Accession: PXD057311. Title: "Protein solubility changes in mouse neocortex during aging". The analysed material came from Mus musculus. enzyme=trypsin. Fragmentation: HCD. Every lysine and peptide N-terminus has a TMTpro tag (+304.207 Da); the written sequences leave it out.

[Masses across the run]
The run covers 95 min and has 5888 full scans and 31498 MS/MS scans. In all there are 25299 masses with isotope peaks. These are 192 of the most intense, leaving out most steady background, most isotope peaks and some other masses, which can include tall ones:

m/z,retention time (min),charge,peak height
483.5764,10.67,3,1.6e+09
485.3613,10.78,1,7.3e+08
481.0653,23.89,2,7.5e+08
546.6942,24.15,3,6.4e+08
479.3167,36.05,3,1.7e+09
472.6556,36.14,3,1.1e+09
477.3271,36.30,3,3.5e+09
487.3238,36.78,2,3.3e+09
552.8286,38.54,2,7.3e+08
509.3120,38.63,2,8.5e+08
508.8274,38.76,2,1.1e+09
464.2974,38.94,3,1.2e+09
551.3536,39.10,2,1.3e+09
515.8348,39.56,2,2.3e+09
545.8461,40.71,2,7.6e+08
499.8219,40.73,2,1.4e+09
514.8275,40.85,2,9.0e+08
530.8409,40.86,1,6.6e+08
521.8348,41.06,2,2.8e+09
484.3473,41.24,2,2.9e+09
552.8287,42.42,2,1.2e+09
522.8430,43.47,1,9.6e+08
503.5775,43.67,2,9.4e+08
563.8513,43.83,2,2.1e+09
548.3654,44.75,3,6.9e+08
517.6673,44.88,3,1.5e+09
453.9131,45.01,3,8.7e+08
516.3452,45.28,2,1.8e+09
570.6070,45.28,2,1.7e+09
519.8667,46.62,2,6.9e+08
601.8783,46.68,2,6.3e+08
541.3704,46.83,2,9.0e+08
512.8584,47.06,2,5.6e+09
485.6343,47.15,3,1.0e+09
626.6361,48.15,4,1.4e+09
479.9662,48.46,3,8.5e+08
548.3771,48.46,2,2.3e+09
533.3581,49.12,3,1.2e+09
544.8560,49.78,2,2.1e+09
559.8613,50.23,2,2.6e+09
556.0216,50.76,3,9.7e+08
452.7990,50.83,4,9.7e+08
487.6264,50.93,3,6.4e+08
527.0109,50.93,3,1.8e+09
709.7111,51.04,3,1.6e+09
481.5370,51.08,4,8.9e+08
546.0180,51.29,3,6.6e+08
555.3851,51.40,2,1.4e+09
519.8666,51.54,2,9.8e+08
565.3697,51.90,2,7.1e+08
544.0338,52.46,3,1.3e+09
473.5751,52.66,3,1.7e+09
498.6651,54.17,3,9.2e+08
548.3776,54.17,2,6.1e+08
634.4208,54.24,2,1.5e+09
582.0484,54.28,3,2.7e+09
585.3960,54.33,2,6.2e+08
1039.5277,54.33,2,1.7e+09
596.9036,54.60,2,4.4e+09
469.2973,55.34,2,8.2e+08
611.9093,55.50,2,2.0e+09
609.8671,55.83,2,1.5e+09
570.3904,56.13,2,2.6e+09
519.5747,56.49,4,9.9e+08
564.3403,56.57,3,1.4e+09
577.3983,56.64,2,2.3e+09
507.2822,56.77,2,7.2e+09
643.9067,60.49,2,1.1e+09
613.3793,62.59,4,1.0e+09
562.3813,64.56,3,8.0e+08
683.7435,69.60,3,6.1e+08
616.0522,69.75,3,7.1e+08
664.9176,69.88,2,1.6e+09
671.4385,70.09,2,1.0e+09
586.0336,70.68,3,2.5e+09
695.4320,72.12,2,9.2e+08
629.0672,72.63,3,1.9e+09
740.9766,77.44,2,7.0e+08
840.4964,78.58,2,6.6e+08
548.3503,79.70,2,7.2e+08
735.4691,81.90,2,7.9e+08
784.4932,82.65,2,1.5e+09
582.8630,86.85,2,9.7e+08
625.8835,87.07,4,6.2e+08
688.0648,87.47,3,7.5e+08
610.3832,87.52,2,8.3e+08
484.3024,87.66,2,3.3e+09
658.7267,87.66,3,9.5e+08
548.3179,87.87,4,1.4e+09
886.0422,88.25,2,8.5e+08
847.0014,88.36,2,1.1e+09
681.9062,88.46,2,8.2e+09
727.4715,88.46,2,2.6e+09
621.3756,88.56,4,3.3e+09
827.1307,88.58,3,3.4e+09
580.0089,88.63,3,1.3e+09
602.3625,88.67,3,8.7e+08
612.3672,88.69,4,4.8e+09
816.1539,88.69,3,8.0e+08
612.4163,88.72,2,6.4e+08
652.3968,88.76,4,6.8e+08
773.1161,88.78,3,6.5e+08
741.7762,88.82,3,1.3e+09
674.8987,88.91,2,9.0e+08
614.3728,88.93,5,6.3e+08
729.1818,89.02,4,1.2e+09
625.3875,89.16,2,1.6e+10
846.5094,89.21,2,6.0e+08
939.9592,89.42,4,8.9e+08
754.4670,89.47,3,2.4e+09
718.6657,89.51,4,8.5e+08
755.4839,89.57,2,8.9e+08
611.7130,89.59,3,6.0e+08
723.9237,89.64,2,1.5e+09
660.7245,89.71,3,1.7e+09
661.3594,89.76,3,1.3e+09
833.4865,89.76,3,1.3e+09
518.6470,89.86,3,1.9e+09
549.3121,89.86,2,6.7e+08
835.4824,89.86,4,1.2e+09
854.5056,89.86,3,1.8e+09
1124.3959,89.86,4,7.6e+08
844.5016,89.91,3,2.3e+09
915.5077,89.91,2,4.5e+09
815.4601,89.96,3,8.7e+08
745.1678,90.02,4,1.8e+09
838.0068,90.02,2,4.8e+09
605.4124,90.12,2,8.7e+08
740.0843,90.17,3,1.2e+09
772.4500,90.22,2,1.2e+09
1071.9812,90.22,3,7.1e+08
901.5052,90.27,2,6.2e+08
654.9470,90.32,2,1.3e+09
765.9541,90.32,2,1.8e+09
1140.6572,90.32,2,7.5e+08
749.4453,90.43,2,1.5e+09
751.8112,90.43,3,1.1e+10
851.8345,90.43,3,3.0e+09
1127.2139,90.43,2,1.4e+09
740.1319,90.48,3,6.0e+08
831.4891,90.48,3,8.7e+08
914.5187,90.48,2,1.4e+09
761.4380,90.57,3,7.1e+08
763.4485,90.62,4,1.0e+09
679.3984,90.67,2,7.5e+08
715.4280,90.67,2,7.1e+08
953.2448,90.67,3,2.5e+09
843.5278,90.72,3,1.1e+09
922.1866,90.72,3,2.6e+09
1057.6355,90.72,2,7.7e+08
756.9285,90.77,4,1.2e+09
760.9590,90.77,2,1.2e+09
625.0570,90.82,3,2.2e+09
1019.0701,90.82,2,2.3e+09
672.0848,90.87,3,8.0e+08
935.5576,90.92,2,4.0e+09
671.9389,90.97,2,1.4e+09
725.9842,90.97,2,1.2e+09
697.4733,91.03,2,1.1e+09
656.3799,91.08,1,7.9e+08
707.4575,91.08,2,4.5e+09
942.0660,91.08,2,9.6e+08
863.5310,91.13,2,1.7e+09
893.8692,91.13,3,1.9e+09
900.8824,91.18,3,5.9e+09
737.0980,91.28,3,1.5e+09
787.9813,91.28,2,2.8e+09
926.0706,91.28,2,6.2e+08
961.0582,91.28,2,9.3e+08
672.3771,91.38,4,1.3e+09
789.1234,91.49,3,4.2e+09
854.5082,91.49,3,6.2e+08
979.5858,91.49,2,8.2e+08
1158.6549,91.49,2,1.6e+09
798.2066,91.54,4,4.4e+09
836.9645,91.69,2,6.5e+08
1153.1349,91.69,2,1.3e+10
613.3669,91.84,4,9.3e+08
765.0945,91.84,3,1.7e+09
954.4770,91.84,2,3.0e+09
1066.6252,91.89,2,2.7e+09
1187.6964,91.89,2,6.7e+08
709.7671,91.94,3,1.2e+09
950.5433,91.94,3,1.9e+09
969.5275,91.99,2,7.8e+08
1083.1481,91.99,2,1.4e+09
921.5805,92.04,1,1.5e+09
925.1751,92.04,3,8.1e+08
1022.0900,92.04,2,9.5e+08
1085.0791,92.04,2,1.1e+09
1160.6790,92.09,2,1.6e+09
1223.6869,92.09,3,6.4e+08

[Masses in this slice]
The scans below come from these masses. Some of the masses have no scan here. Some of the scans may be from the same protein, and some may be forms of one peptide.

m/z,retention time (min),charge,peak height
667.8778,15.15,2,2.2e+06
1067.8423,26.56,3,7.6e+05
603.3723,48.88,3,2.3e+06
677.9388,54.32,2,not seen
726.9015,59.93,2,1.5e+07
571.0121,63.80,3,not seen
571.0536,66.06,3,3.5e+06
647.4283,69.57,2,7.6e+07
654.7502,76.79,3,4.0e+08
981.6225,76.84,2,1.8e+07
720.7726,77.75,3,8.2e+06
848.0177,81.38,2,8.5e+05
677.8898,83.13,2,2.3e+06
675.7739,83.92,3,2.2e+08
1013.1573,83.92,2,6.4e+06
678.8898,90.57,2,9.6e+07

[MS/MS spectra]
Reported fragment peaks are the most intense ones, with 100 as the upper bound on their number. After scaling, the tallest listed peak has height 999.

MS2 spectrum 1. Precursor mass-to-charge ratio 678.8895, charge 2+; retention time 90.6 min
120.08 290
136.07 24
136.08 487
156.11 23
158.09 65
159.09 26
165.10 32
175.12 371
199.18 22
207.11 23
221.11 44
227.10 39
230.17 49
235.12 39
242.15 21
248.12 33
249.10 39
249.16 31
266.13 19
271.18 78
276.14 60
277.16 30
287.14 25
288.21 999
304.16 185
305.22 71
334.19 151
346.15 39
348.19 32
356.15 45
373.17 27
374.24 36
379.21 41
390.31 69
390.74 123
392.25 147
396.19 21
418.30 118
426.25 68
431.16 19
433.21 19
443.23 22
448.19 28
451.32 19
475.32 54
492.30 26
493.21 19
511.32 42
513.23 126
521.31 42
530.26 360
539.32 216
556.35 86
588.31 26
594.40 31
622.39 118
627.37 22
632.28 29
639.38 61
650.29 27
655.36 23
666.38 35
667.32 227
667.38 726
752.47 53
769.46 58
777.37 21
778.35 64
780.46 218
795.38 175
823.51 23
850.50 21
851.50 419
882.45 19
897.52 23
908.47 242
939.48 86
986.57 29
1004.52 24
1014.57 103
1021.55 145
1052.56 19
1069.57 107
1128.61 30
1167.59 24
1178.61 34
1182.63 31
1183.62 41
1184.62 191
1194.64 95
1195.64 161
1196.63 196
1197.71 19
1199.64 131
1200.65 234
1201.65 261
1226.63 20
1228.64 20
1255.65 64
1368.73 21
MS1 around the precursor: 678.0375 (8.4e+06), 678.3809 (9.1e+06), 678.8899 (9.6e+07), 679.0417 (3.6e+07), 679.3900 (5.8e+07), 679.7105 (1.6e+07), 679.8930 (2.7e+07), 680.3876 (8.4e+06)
Proposed peptide: IGFFQGDIR
Certainty: secure, 99%
Close rivals: none close
Fragment annotation:
mz,ion
120.08,immonium F
158.09,y1-NH3
175.12,y1
271.18,y2-NH3
288.21,y2
305.22,cleaved tag
390.31,a1
418.30,b1
443.23,y4-NH3
448.19,internal-FQGD
475.32,b2
588.31,y5
594.40,a3
622.39,b3
769.46,b4
882.45,y7
897.52,b5
939.48,y8
1069.57,b7

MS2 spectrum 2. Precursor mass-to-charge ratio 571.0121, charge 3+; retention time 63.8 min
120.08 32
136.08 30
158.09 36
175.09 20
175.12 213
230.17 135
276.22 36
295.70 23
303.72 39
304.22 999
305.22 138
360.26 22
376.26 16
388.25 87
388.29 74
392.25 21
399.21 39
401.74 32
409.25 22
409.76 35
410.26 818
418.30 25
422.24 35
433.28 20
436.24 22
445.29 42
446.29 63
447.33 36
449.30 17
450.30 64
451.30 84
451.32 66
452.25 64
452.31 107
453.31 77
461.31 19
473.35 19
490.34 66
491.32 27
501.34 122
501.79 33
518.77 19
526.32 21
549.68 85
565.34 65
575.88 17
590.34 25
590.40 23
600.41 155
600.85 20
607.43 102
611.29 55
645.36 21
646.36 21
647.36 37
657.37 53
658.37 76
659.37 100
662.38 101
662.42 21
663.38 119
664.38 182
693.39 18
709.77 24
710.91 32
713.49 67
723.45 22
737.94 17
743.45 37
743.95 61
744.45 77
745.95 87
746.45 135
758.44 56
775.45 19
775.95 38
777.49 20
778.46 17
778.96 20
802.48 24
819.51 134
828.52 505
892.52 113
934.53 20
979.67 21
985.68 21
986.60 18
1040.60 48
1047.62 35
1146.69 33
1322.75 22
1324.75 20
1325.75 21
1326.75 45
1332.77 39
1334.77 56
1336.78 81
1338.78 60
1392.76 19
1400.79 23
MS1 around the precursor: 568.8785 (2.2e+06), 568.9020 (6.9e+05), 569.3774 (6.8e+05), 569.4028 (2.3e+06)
Proposed peptide: M(ox)LVIDPDKR
Certainty: secure, 99%
Close rivals: none close
Fragment annotation:
mz,ion
158.09,y1-NH3
175.12,y1
295.70,y2-NH3²⁺
304.22,y2²⁺
305.22,cleaved tag
401.74,y4-NH3²⁺
410.26,y4²⁺
452.25,b1
501.34,b2-CH4SO
549.68,prec-CH4SO³⁺
565.34,b2
590.40,y2-NH3
600.41,b3-CH4SO
607.43,y2
713.49,b4-CH4SO
777.49,b4
802.48,y4-NH3
819.51,y4
828.52,b5-CH4SO
892.52,b5
934.53,y5
1040.60,b7-CH4SO
1047.62,y6
1146.69,y7

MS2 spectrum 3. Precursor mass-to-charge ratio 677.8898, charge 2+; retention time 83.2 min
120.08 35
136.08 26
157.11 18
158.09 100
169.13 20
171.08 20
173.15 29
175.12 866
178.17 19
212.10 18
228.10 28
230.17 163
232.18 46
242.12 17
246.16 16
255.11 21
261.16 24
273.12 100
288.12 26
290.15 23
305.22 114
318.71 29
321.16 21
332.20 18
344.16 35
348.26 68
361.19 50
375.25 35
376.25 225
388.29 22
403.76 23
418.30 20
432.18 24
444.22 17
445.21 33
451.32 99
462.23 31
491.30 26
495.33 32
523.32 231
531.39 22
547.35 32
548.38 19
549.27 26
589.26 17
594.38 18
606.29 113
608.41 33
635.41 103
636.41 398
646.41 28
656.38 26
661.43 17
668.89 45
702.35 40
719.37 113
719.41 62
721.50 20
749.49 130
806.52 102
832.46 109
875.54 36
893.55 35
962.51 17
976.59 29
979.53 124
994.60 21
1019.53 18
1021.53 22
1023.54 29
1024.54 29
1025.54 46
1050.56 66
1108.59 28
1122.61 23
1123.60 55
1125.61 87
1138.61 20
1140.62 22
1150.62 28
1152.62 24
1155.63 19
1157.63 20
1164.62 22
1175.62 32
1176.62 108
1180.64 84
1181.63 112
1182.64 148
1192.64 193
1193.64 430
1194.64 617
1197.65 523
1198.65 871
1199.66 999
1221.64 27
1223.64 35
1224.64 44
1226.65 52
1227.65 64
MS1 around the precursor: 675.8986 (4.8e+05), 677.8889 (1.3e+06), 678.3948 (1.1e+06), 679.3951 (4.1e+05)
Proposed peptide: AFLLGSTADR
Certainty: secure, 99%
Close rivals: none close
Fragment annotation:
mz,ion
120.08,immonium F
157.11,y1-H2O
158.09,y1-NH3
175.12,y1
273.12,y2-NH3
288.12,internal-TAD
290.15,y2
305.22,cleaved tag
344.16,y3-NH3
348.26,a1
361.19,y3
376.25,b1
444.22,y4-H2O
445.21,y4-NH3
462.23,y4
495.33,a2
523.32,b2
549.27,y5
589.26,y6-NH3
606.29,y6
608.41,a3
636.41,b3
668.89,prec-H2O²⁺
702.35,y7-NH3
719.37,y7
721.50,a4
749.49,b4
806.52,b5
832.46,y8
875.54,b6-H2O
893.55,b6
976.59,b7-H2O
979.53,y9
994.60,b7

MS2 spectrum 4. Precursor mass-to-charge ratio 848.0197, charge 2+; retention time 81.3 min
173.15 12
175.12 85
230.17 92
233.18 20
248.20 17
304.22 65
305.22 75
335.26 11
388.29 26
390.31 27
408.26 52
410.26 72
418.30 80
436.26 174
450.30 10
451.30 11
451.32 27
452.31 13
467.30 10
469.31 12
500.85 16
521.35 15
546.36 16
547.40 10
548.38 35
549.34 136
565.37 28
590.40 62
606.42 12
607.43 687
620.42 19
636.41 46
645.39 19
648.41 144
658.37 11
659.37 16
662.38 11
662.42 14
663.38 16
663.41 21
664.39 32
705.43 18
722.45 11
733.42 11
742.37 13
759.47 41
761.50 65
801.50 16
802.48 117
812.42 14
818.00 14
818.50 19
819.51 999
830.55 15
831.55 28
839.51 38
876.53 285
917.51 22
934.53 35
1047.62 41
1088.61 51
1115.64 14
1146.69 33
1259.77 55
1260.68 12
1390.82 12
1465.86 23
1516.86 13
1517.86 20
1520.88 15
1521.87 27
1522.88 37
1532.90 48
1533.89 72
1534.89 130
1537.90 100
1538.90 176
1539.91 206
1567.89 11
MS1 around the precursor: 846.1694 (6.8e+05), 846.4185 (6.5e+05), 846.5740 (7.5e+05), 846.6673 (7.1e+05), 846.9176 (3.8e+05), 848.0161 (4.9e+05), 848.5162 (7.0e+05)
Relative to scan 2, the neutral mass is about 15.99 Da lighter. The peaks in common include scan 2's y1, y2, y4, y4²⁺, y5, y6 and y7. Moved by the same mass: scan 2's b1 to 436.26, b2 to 549.34, b4 to 761.50, b5 to 876.53.
Proposed peptide: MLVIDPDKR
Certainty: secure, 99%
Close rivals: none close
Fragment annotation:
mz,ion
175.12,y1
305.22,cleaved tag
408.26,a1
410.26,y4²⁺
436.26,b1
521.35,a2
549.34,b2
590.40,y2-NH3
607.43,y2
620.42,a3
645.39,internal-PDK
648.41,b3
705.43,y3-NH3
722.45,y3
761.50,b4
801.50,y4-H2O
802.48,y4-NH3
819.51,y4
839.51,prec-NH3²⁺
876.53,b5
917.51,y5-NH3
934.53,y5
1047.62,y6
1088.61,b7
1146.69,y7
1259.77,y8

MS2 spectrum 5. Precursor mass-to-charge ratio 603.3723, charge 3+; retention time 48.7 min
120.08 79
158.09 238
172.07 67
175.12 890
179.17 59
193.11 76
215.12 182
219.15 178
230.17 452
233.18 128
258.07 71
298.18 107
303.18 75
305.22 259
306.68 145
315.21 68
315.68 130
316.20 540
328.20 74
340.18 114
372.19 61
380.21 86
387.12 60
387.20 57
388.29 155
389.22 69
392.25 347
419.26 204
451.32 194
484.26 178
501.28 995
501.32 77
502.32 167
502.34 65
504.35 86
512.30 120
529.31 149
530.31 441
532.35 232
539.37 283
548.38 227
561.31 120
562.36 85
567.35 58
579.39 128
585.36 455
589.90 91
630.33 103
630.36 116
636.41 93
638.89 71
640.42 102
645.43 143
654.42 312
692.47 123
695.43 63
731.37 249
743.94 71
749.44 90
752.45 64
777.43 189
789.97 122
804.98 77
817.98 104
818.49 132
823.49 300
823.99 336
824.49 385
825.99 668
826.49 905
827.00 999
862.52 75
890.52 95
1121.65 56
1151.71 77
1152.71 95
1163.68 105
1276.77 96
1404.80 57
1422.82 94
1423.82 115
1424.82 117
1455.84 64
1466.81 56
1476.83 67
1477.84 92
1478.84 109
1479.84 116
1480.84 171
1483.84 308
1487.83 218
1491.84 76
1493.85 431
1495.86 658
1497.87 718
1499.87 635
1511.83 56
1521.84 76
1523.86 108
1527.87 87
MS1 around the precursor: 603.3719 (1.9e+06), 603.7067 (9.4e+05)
Proposed peptide: NLLKTEPTQR
Certainty: secure, 99%
Close rivals: none close
Fragment annotation:
mz,ion
158.09,y1-NH3
175.12,y1
303.18,y2
305.22,cleaved tag
387.20,y3-NH3
419.26,b1
484.26,y4-NH3
501.28,y4
504.35,a2
532.35,b2
539.37,b4²⁺
589.90,b5²⁺
630.33,y5
638.89,y8²⁺
645.43,b3
654.42,b6²⁺
695.43,y9²⁺
731.37,y6
1163.68,y7
1276.77,y8

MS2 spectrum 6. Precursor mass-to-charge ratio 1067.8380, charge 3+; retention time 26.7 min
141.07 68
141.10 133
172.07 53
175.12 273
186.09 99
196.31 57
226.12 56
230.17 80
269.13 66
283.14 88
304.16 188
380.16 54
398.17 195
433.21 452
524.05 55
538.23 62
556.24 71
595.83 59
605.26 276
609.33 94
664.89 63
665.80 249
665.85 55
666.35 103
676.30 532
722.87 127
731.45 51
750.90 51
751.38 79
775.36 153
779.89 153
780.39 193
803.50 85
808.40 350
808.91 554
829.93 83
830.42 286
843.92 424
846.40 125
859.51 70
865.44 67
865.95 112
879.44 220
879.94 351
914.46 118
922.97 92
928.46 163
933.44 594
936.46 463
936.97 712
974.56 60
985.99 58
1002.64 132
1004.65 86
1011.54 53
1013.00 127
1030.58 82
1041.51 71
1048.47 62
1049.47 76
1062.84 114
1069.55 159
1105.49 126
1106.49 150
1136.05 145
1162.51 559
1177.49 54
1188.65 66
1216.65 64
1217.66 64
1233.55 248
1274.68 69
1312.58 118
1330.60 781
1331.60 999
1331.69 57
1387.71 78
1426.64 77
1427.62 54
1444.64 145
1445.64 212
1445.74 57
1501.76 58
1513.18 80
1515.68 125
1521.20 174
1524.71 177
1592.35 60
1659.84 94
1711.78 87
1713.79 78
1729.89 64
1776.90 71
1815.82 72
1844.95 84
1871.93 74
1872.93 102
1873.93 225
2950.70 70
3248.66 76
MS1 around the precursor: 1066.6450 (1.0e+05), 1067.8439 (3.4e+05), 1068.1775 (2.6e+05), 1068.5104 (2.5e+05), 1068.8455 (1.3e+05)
Proposed peptide: RAAGAAGGGGGEGGGGGGGAANPAGGDSAVAGDEER
Certainty: secure, 99%
Close rivals: none close
Fragment annotation:
mz,ion
172.07,internal-GGG
175.12,y1
186.09,internal-AN
226.12,internal-PAG
283.14,internal-ANP
304.16,y2
398.17,internal-PAGGD
433.21,y3
605.26,y5
665.80,y14²⁺
665.85,b14²⁺
676.30,y6
722.87,b16²⁺
731.45,b5
751.38,b17²⁺
775.36,y7
779.89,b18²⁺
780.39,b18²⁺ M+1
808.40,b19²⁺
808.91,b19²⁺ M+1
843.92,b20²⁺
846.40,y8
859.51,b7
879.44,b21²⁺
879.94,b21²⁺ M+1
933.44,y9
936.46,b22²⁺
936.97,b22²⁺ M+1
1030.58,b10
1048.47,y10
1049.47,y10 M+1
1105.49,y11
1106.49,y11 M+1
1162.51,y12
1188.65,a12
1216.65,b12
1217.66,b12 M+1
1233.55,y13
1312.58,y14-H2O
1330.60,y14
1331.60,y14 M+1
1387.71,b15
1426.64,y15-H2O
1427.62,y15-NH3
1444.64,y15
1445.64,y15 M+1
1501.76,b17
1515.68,y16
1871.93,b22
1872.93,b22 M+1
1873.93,b22 M+2

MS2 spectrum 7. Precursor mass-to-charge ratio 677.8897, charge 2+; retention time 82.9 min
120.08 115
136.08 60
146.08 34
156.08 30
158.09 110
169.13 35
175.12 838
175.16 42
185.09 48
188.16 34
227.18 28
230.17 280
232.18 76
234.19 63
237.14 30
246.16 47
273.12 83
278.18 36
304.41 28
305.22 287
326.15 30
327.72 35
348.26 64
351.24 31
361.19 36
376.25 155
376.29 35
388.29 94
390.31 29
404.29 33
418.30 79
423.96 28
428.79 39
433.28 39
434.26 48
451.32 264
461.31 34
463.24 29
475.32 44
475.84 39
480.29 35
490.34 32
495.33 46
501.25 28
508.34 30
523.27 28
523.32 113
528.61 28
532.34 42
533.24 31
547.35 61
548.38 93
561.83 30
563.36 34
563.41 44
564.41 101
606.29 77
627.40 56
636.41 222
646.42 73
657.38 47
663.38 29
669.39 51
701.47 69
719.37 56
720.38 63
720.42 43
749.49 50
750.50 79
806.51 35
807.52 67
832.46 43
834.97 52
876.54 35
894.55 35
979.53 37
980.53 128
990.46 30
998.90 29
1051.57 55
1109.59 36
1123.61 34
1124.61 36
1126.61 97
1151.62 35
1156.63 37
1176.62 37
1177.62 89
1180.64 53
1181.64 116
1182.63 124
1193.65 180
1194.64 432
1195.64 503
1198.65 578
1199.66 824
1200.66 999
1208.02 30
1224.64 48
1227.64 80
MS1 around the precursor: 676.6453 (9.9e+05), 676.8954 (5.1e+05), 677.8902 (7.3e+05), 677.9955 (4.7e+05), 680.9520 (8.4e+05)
Same precursor as scan 3 and at about the same time. Recurring here: that scan's b4, b5, y1, y3, y6, y7, y8 and y9.
Proposed peptide: AFLLGSTADR
Certainty: secure, 99%
Close rivals: none close
Fragment annotation:
mz,ion
120.08,immonium F
158.09,y1-NH3
175.12,y1
273.12,y2-NH3
305.22,cleaved tag
348.26,a1
361.19,y3
376.25,b1
495.33,a2
523.32,b2
606.29,y6
636.41,b3
719.37,y7
749.49,b4
806.51,b5
832.46,y8
979.53,y9

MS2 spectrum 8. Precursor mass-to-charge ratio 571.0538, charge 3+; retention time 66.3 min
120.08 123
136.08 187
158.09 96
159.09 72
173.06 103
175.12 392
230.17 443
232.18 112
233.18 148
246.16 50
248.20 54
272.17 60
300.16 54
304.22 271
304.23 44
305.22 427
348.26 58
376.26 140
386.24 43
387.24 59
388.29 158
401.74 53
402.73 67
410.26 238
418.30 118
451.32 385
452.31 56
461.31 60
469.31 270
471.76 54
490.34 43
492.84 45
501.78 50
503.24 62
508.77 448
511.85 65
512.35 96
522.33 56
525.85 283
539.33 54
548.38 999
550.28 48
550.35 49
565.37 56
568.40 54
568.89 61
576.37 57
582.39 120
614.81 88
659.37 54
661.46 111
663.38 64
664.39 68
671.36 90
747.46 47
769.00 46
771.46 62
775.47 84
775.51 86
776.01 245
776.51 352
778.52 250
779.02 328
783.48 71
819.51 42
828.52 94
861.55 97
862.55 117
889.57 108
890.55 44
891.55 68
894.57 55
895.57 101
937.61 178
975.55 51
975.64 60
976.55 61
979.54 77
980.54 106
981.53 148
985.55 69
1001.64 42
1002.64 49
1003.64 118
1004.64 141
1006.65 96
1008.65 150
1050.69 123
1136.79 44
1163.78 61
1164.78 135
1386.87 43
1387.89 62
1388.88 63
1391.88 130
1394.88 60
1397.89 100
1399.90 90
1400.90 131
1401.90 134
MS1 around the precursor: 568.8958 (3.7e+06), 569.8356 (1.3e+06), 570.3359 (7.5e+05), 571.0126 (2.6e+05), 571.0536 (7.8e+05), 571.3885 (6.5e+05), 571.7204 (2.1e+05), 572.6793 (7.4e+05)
Proposed peptide: AKEILPK
Certainty: favoured, 75%
Close rivals: AKEIIPK (outside chance, 20%)
These differ only by I and L, which have the same mass.
Fragment annotation (top candidate):
mz,ion
305.22,cleaved tag
348.26,a1
376.26,b1
451.32,y1
469.31,b3²⁺
525.85,b4²⁺
548.38,y2
582.39,b5²⁺
661.46,y3
937.61,b3
1050.69,b4
1163.78,b5

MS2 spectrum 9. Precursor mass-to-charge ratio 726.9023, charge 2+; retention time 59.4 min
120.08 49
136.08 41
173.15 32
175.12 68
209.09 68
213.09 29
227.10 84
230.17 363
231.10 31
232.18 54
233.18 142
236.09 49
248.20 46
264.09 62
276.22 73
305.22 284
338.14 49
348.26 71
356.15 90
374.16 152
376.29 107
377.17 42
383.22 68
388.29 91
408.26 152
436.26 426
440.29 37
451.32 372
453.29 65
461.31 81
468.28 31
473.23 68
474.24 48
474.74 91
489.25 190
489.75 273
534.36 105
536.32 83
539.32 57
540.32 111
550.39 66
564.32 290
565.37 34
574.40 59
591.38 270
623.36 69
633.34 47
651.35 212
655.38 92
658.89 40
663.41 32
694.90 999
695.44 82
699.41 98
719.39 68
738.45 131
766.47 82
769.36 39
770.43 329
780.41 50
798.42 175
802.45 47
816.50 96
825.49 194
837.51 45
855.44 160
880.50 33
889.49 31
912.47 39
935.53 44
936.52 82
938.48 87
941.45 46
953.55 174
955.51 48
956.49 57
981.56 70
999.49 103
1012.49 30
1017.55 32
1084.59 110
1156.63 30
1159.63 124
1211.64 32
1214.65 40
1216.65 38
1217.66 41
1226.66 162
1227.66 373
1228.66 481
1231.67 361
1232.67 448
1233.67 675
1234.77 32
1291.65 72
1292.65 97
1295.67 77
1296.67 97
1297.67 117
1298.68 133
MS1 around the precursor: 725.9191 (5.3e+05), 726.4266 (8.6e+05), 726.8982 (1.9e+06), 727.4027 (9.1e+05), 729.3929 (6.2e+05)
Proposed peptide: MQSFGM(ox)K
Certainty: secure, 99%
Close rivals: none close
Fragment annotation:
mz,ion
120.08,immonium F
305.22,cleaved tag
408.26,a1
436.26,b1
451.32,y1
534.36,y2-CH4SO
536.32,a2
564.32,b2
591.38,y3-CH4SO
623.36,a3
633.34,b3-H2O
651.35,b3
655.38,y3
694.90,prec-CH4SO²⁺
738.45,y4-CH4SO
770.43,a4
780.41,b4-H2O
798.42,b4
802.45,y4
825.49,y5-CH4SO
855.44,b5
889.49,y5
938.48,b6-CH4SO
953.55,y6-CH4SO
1017.55,y6

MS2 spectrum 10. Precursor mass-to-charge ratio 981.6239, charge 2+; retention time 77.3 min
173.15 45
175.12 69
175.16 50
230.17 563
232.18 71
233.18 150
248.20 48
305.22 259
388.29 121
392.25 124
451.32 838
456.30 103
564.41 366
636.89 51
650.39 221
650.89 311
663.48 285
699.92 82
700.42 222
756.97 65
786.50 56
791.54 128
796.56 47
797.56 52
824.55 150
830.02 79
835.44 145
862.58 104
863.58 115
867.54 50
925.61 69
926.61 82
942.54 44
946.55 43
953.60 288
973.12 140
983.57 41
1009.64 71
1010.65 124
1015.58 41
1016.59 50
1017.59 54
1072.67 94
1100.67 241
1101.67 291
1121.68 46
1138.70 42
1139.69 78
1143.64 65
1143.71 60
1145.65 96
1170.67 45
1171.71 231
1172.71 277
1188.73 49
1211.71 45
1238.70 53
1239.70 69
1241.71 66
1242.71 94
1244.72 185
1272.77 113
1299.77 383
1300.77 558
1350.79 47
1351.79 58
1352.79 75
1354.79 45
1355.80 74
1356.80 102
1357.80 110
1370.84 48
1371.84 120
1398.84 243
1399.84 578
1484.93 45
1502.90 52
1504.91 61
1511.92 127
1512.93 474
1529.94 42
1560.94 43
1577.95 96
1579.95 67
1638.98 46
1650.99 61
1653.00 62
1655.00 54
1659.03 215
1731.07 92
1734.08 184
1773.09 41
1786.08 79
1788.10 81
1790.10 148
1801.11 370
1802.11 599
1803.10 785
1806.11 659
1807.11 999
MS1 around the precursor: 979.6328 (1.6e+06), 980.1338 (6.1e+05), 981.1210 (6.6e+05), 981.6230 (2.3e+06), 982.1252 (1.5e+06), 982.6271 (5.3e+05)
Proposed peptide: SKEFAQVIK
Certainty: secure, 99%
Close rivals: none close
Fragment annotation:
mz,ion
305.22,cleaved tag
392.25,b1
451.32,y1
564.41,y2
650.39,b6²⁺
650.89,b6²⁺ M+1
663.48,y3
699.92,b7²⁺
791.54,y4
796.56,a2
824.55,b2
862.58,y5
863.58,y5 M+1
925.61,a3
953.60,b3
1009.64,y6
1072.67,a4
1100.67,b4
1101.67,b4 M+1
1138.70,y7
1143.71,a5
1171.71,b5
1172.71,b5 M+1
1299.77,b6
1300.77,b6 M+1
1370.84,a7
1398.84,b7
1511.92,b8

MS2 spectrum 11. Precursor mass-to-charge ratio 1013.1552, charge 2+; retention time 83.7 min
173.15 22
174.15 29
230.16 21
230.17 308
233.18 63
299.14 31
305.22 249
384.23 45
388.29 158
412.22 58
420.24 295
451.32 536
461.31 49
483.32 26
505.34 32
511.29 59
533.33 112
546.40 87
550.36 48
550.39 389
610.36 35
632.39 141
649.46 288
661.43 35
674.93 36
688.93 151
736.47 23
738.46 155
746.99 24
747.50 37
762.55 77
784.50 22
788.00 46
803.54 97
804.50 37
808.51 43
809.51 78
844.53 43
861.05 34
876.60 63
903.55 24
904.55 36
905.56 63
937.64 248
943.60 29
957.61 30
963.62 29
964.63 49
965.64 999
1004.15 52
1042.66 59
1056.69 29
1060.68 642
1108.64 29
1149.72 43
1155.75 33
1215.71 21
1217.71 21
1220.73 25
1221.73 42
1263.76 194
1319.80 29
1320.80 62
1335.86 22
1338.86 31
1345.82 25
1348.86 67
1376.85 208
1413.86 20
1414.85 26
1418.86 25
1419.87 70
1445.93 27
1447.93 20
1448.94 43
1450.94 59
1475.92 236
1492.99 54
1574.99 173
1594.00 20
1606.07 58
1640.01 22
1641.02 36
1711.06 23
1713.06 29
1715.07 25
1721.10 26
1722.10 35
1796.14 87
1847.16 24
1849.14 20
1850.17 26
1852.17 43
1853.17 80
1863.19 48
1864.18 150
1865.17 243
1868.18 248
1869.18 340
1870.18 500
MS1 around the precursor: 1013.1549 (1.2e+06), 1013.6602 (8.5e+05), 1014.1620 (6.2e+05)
Proposed peptide: DLKPSNIVVK
Certainty: secure, 99%
Close rivals: none close
Fragment annotation:
mz,ion
299.14,internal-PSN
305.22,cleaved tag
412.22,internal-PSNI
420.24,b1
451.32,y1
505.34,a2
511.29,internal-PSNIV
533.33,b2
546.40,internal-LK
550.39,y2
610.36,internal-PSNIVV
632.39,b6²⁺
649.46,y3
688.93,b7²⁺
738.46,b8²⁺
746.99,y8²⁺
747.50,y8²⁺ M+1
762.55,y4
788.00,b9²⁺
803.54,y9²⁺
876.60,y5
937.64,a3
963.62,y6
965.64,b3
1004.15,prec-H2O²⁺
1042.66,y7-H2O
1060.68,y7
1149.72,b5
1263.76,b6
1348.86,a7
1376.85,b7
1447.93,a8
1475.92,b8
1492.99,y8
1574.99,b9
1606.07,y9

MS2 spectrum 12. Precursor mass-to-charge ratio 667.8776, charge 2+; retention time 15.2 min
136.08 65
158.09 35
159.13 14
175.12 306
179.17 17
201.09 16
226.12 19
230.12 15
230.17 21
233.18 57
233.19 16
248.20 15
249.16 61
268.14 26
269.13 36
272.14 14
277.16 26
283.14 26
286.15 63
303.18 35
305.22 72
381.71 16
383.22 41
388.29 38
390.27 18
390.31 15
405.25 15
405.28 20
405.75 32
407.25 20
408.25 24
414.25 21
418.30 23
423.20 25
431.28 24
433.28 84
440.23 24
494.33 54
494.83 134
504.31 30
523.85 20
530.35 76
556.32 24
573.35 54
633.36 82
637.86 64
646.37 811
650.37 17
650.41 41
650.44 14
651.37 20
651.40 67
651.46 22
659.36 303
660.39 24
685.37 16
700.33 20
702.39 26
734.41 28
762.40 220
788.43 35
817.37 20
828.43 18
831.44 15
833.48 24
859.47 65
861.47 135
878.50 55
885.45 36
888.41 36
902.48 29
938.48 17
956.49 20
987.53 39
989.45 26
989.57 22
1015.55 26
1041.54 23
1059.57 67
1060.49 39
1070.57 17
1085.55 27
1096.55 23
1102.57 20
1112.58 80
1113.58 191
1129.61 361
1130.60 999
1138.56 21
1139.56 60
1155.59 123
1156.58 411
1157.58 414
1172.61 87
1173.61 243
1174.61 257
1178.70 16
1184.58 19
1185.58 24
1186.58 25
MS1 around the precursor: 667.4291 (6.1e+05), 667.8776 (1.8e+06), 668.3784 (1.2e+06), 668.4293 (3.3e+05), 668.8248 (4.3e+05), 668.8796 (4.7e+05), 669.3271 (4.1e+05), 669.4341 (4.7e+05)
Proposed peptide: QAEERLER
Certainty: favoured, 65%
Close rivals: none close
Fragment annotation:
mz,ion
158.09,y1-NH3
175.12,y1
286.15,y2-H2O
305.22,cleaved tag
405.28,a1
433.28,b1
504.31,b2
556.32,y4-NH3
573.35,y4
633.36,b3
659.36,prec-NH3²⁺
685.37,y5-NH3
702.39,y5
734.41,a4
762.40,b4
831.44,y6
885.45,y7-NH3
902.48,y7

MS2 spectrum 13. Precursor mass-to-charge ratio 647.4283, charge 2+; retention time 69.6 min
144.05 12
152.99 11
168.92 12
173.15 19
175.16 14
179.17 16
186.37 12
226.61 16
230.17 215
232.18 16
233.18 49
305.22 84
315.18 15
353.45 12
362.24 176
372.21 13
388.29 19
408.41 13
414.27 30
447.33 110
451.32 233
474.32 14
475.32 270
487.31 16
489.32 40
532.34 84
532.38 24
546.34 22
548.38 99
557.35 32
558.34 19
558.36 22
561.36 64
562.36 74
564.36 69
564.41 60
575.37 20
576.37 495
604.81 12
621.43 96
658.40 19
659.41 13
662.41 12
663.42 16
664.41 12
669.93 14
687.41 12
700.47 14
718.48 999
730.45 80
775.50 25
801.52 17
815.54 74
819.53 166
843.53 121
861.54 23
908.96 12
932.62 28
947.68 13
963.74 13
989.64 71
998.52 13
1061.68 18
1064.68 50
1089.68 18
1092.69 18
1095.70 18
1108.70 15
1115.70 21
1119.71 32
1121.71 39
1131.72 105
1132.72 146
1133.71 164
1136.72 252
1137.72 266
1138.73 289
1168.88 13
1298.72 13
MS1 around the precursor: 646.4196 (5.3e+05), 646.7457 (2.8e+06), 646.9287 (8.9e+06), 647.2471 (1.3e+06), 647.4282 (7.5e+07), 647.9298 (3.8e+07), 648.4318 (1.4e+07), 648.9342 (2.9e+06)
Proposed peptide: GLTPGLK
Certainty: secure, 99%
Close rivals: none close
Fragment annotation:
mz,ion
305.22,cleaved tag
362.24,b1
447.33,a2
451.32,y1
475.32,b2
548.38,a3
558.36,b3-H2O
564.41,y2
576.37,b3
621.43,y3
700.47,y4-H2O
718.48,y4
730.45,b5
801.52,y5-H2O
815.54,a6
819.53,y5
843.53,b6
932.62,y6

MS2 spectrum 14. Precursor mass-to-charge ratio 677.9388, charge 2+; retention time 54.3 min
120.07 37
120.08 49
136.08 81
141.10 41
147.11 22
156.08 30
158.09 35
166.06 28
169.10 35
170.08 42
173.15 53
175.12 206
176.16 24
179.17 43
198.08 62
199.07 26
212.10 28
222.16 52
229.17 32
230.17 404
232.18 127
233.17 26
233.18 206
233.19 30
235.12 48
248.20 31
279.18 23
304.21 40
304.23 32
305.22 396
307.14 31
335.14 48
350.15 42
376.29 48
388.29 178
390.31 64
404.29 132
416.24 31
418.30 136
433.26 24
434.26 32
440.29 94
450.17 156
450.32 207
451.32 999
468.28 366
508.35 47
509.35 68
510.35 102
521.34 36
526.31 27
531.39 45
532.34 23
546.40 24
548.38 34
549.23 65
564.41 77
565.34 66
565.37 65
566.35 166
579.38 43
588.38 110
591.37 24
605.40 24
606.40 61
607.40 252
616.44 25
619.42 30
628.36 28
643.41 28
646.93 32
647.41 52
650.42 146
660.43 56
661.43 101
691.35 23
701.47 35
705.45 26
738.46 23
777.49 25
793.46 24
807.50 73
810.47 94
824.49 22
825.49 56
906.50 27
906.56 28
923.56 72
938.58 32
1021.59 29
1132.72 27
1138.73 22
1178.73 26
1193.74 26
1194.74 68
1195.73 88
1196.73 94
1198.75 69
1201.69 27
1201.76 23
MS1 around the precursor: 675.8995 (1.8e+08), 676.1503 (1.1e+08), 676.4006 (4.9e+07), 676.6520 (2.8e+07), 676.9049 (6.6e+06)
Proposed peptide: IISSAQK
Certainty: uncertain, 60%
Close rivals: LISSAQK (outside chance, 15%); LLSSAQK (outside chance, 15%)
These differ only by I and L, which have the same mass.
Fragment annotation (top candidate):
mz,ion
305.22,cleaved tag
390.31,a1
418.30,b1
451.32,y1
531.39,b2
579.38,y2
650.42,y3
705.45,b4
824.49,y5

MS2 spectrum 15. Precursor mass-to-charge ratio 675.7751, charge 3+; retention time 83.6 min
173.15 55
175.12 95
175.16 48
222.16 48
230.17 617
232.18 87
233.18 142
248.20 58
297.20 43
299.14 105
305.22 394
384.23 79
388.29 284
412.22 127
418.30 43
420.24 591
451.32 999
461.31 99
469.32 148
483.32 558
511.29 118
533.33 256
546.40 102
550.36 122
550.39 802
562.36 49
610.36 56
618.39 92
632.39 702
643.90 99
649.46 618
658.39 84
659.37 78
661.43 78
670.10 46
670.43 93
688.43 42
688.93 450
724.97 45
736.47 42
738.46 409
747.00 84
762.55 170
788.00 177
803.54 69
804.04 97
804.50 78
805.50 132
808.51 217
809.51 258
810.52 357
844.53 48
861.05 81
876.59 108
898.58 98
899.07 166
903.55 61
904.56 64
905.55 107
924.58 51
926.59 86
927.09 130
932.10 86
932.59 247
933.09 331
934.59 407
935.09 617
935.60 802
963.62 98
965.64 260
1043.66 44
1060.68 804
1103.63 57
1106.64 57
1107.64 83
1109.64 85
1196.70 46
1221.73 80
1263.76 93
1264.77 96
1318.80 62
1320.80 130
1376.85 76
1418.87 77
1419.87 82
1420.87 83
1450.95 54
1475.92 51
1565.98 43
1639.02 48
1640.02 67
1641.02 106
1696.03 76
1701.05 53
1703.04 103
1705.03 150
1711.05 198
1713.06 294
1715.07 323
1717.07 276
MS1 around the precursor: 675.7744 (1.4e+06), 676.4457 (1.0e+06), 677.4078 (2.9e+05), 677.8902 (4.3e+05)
The same neutral mass as scan 11, in a different charge state and at about the same time. Shared peaks include scan 11's y2, y3, y4, y5, y6, y7, y8²⁺ and y9²⁺.
Proposed peptide: DLKPSNIVVK
Certainty: secure, 99%
Close rivals: none close
Fragment annotation:
mz,ion
299.14,internal-PSN
305.22,cleaved tag
412.22,internal-PSNI
420.24,b1
451.32,y1
483.32,b3²⁺
511.29,internal-PSNIV
533.33,b2
546.40,internal-LK
550.39,y2
610.36,internal-PSNIVV
632.39,b6²⁺
649.46,y3
670.10,prec-NH3³⁺
670.43,prec-NH3³⁺ M+1
688.93,b7²⁺
738.46,b8²⁺
747.00,y8²⁺
762.55,y4
788.00,b9²⁺
803.54,y9²⁺
804.04,y9²⁺ M+1
876.59,y5
963.62,y6
965.64,b3
1043.66,y7-NH3
1060.68,y7
1263.76,b6
1264.77,b6 M+1
1376.85,b7
1475.92,b8

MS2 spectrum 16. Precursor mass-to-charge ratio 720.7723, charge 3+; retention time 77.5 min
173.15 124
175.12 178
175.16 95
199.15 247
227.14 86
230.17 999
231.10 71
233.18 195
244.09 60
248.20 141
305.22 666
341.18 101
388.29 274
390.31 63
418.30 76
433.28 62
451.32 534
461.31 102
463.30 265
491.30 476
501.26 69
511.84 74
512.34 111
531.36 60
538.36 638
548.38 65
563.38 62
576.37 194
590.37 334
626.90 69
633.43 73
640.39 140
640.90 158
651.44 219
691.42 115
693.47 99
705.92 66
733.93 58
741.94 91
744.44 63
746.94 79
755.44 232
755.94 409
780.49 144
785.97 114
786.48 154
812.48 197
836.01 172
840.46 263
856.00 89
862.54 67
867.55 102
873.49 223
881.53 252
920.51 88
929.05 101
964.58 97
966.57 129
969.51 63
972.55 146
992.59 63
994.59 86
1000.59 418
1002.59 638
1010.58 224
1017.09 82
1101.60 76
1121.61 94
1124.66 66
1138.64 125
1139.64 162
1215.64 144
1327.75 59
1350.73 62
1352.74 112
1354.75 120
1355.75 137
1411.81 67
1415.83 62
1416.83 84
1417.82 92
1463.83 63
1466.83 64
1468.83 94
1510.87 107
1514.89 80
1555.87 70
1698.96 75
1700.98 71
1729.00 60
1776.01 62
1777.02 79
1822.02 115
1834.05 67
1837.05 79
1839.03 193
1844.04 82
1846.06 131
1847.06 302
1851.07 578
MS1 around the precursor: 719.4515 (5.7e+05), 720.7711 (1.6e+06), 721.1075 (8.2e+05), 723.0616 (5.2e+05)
Proposed peptide: WVKQETEISK
Certainty: secure, 99%
Close rivals: none close
Fragment annotation:
mz,ion
305.22,cleaved tag
451.32,y1
463.30,a1
491.30,b1
511.84,b3²⁺
538.36,y2
590.37,b2
633.43,y3-H2O
640.39,b5²⁺
640.90,b5²⁺ M+1
651.44,y3
755.44,b7²⁺
755.94,b7²⁺ M+1
780.49,y4
785.97,y8²⁺
786.48,y8²⁺ M+1
881.53,y5
1010.58,y6
1121.61,y7-NH3
1138.64,y7
1139.64,y7 M+1

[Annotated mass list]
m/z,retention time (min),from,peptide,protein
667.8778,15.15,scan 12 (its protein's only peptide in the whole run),QAEERLER (uncertain),"Tut4, if the peptide is right (rests on one peptide)"
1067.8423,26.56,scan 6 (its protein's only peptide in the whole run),RAAGAAGGGGGEGGGGGGGAANPAGGDSAVAGDEER,Kcnq3 (rests on one peptide)
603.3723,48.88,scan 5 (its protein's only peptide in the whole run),NLLKTEPTQR,Mapkapk2 (rests on one peptide)
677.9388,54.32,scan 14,IISSAQK (I or L uncertain),Hsf2 (or a close relative)
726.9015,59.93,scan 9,MQSFGM(ox)K,Phgdh
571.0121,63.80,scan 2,M(ox)LVIDPDKR,Mapk9
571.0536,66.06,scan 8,AKEILPK (I or L uncertain),Hsf2 (or a close relative)
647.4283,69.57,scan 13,GLTPGLK,Acsl5
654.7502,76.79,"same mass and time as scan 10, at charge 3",SKEFAQVIK,Fh
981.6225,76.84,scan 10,SKEFAQVIK,Fh
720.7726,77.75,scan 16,WVKQETEISK,Necap1
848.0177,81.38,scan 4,MLVIDPDKR,Mapk9
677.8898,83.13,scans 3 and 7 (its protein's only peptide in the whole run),AFLLGSTADR,Mroh1 (rests on one peptide)
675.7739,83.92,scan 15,DLKPSNIVVK,Mapk9 (or a close relative)
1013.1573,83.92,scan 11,DLKPSNIVVK,Mapk9 (or a close relative)
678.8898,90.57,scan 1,IGFFQGDIR,Acsl5 (or a close relative)

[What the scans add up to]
- Scans 1 and 13: 2 peptides of Long-chain-fatty-acid--CoA ligase 5 (Acsl5, Q8JZR0). These scans cover residues 201-207 and 326-334 of its 683 residues. 1 of the peptides could also come from a close relative.
- Scans 2, 4, 11 and 15: 2 peptides of Mitogen-activated protein kinase 9 (Mapk9, Q9WTU6). These scans cover residues 151-160 and 301-309 of its 423 residues. 1 of the peptides could also come from a close relative.
- Scans 8 and 14: 2 peptides of Heat shock factor protein 2 (Hsf2, P38533). These scans cover residues 45-51 and 129-135 of its 535 residues. Each could also come from a close relative.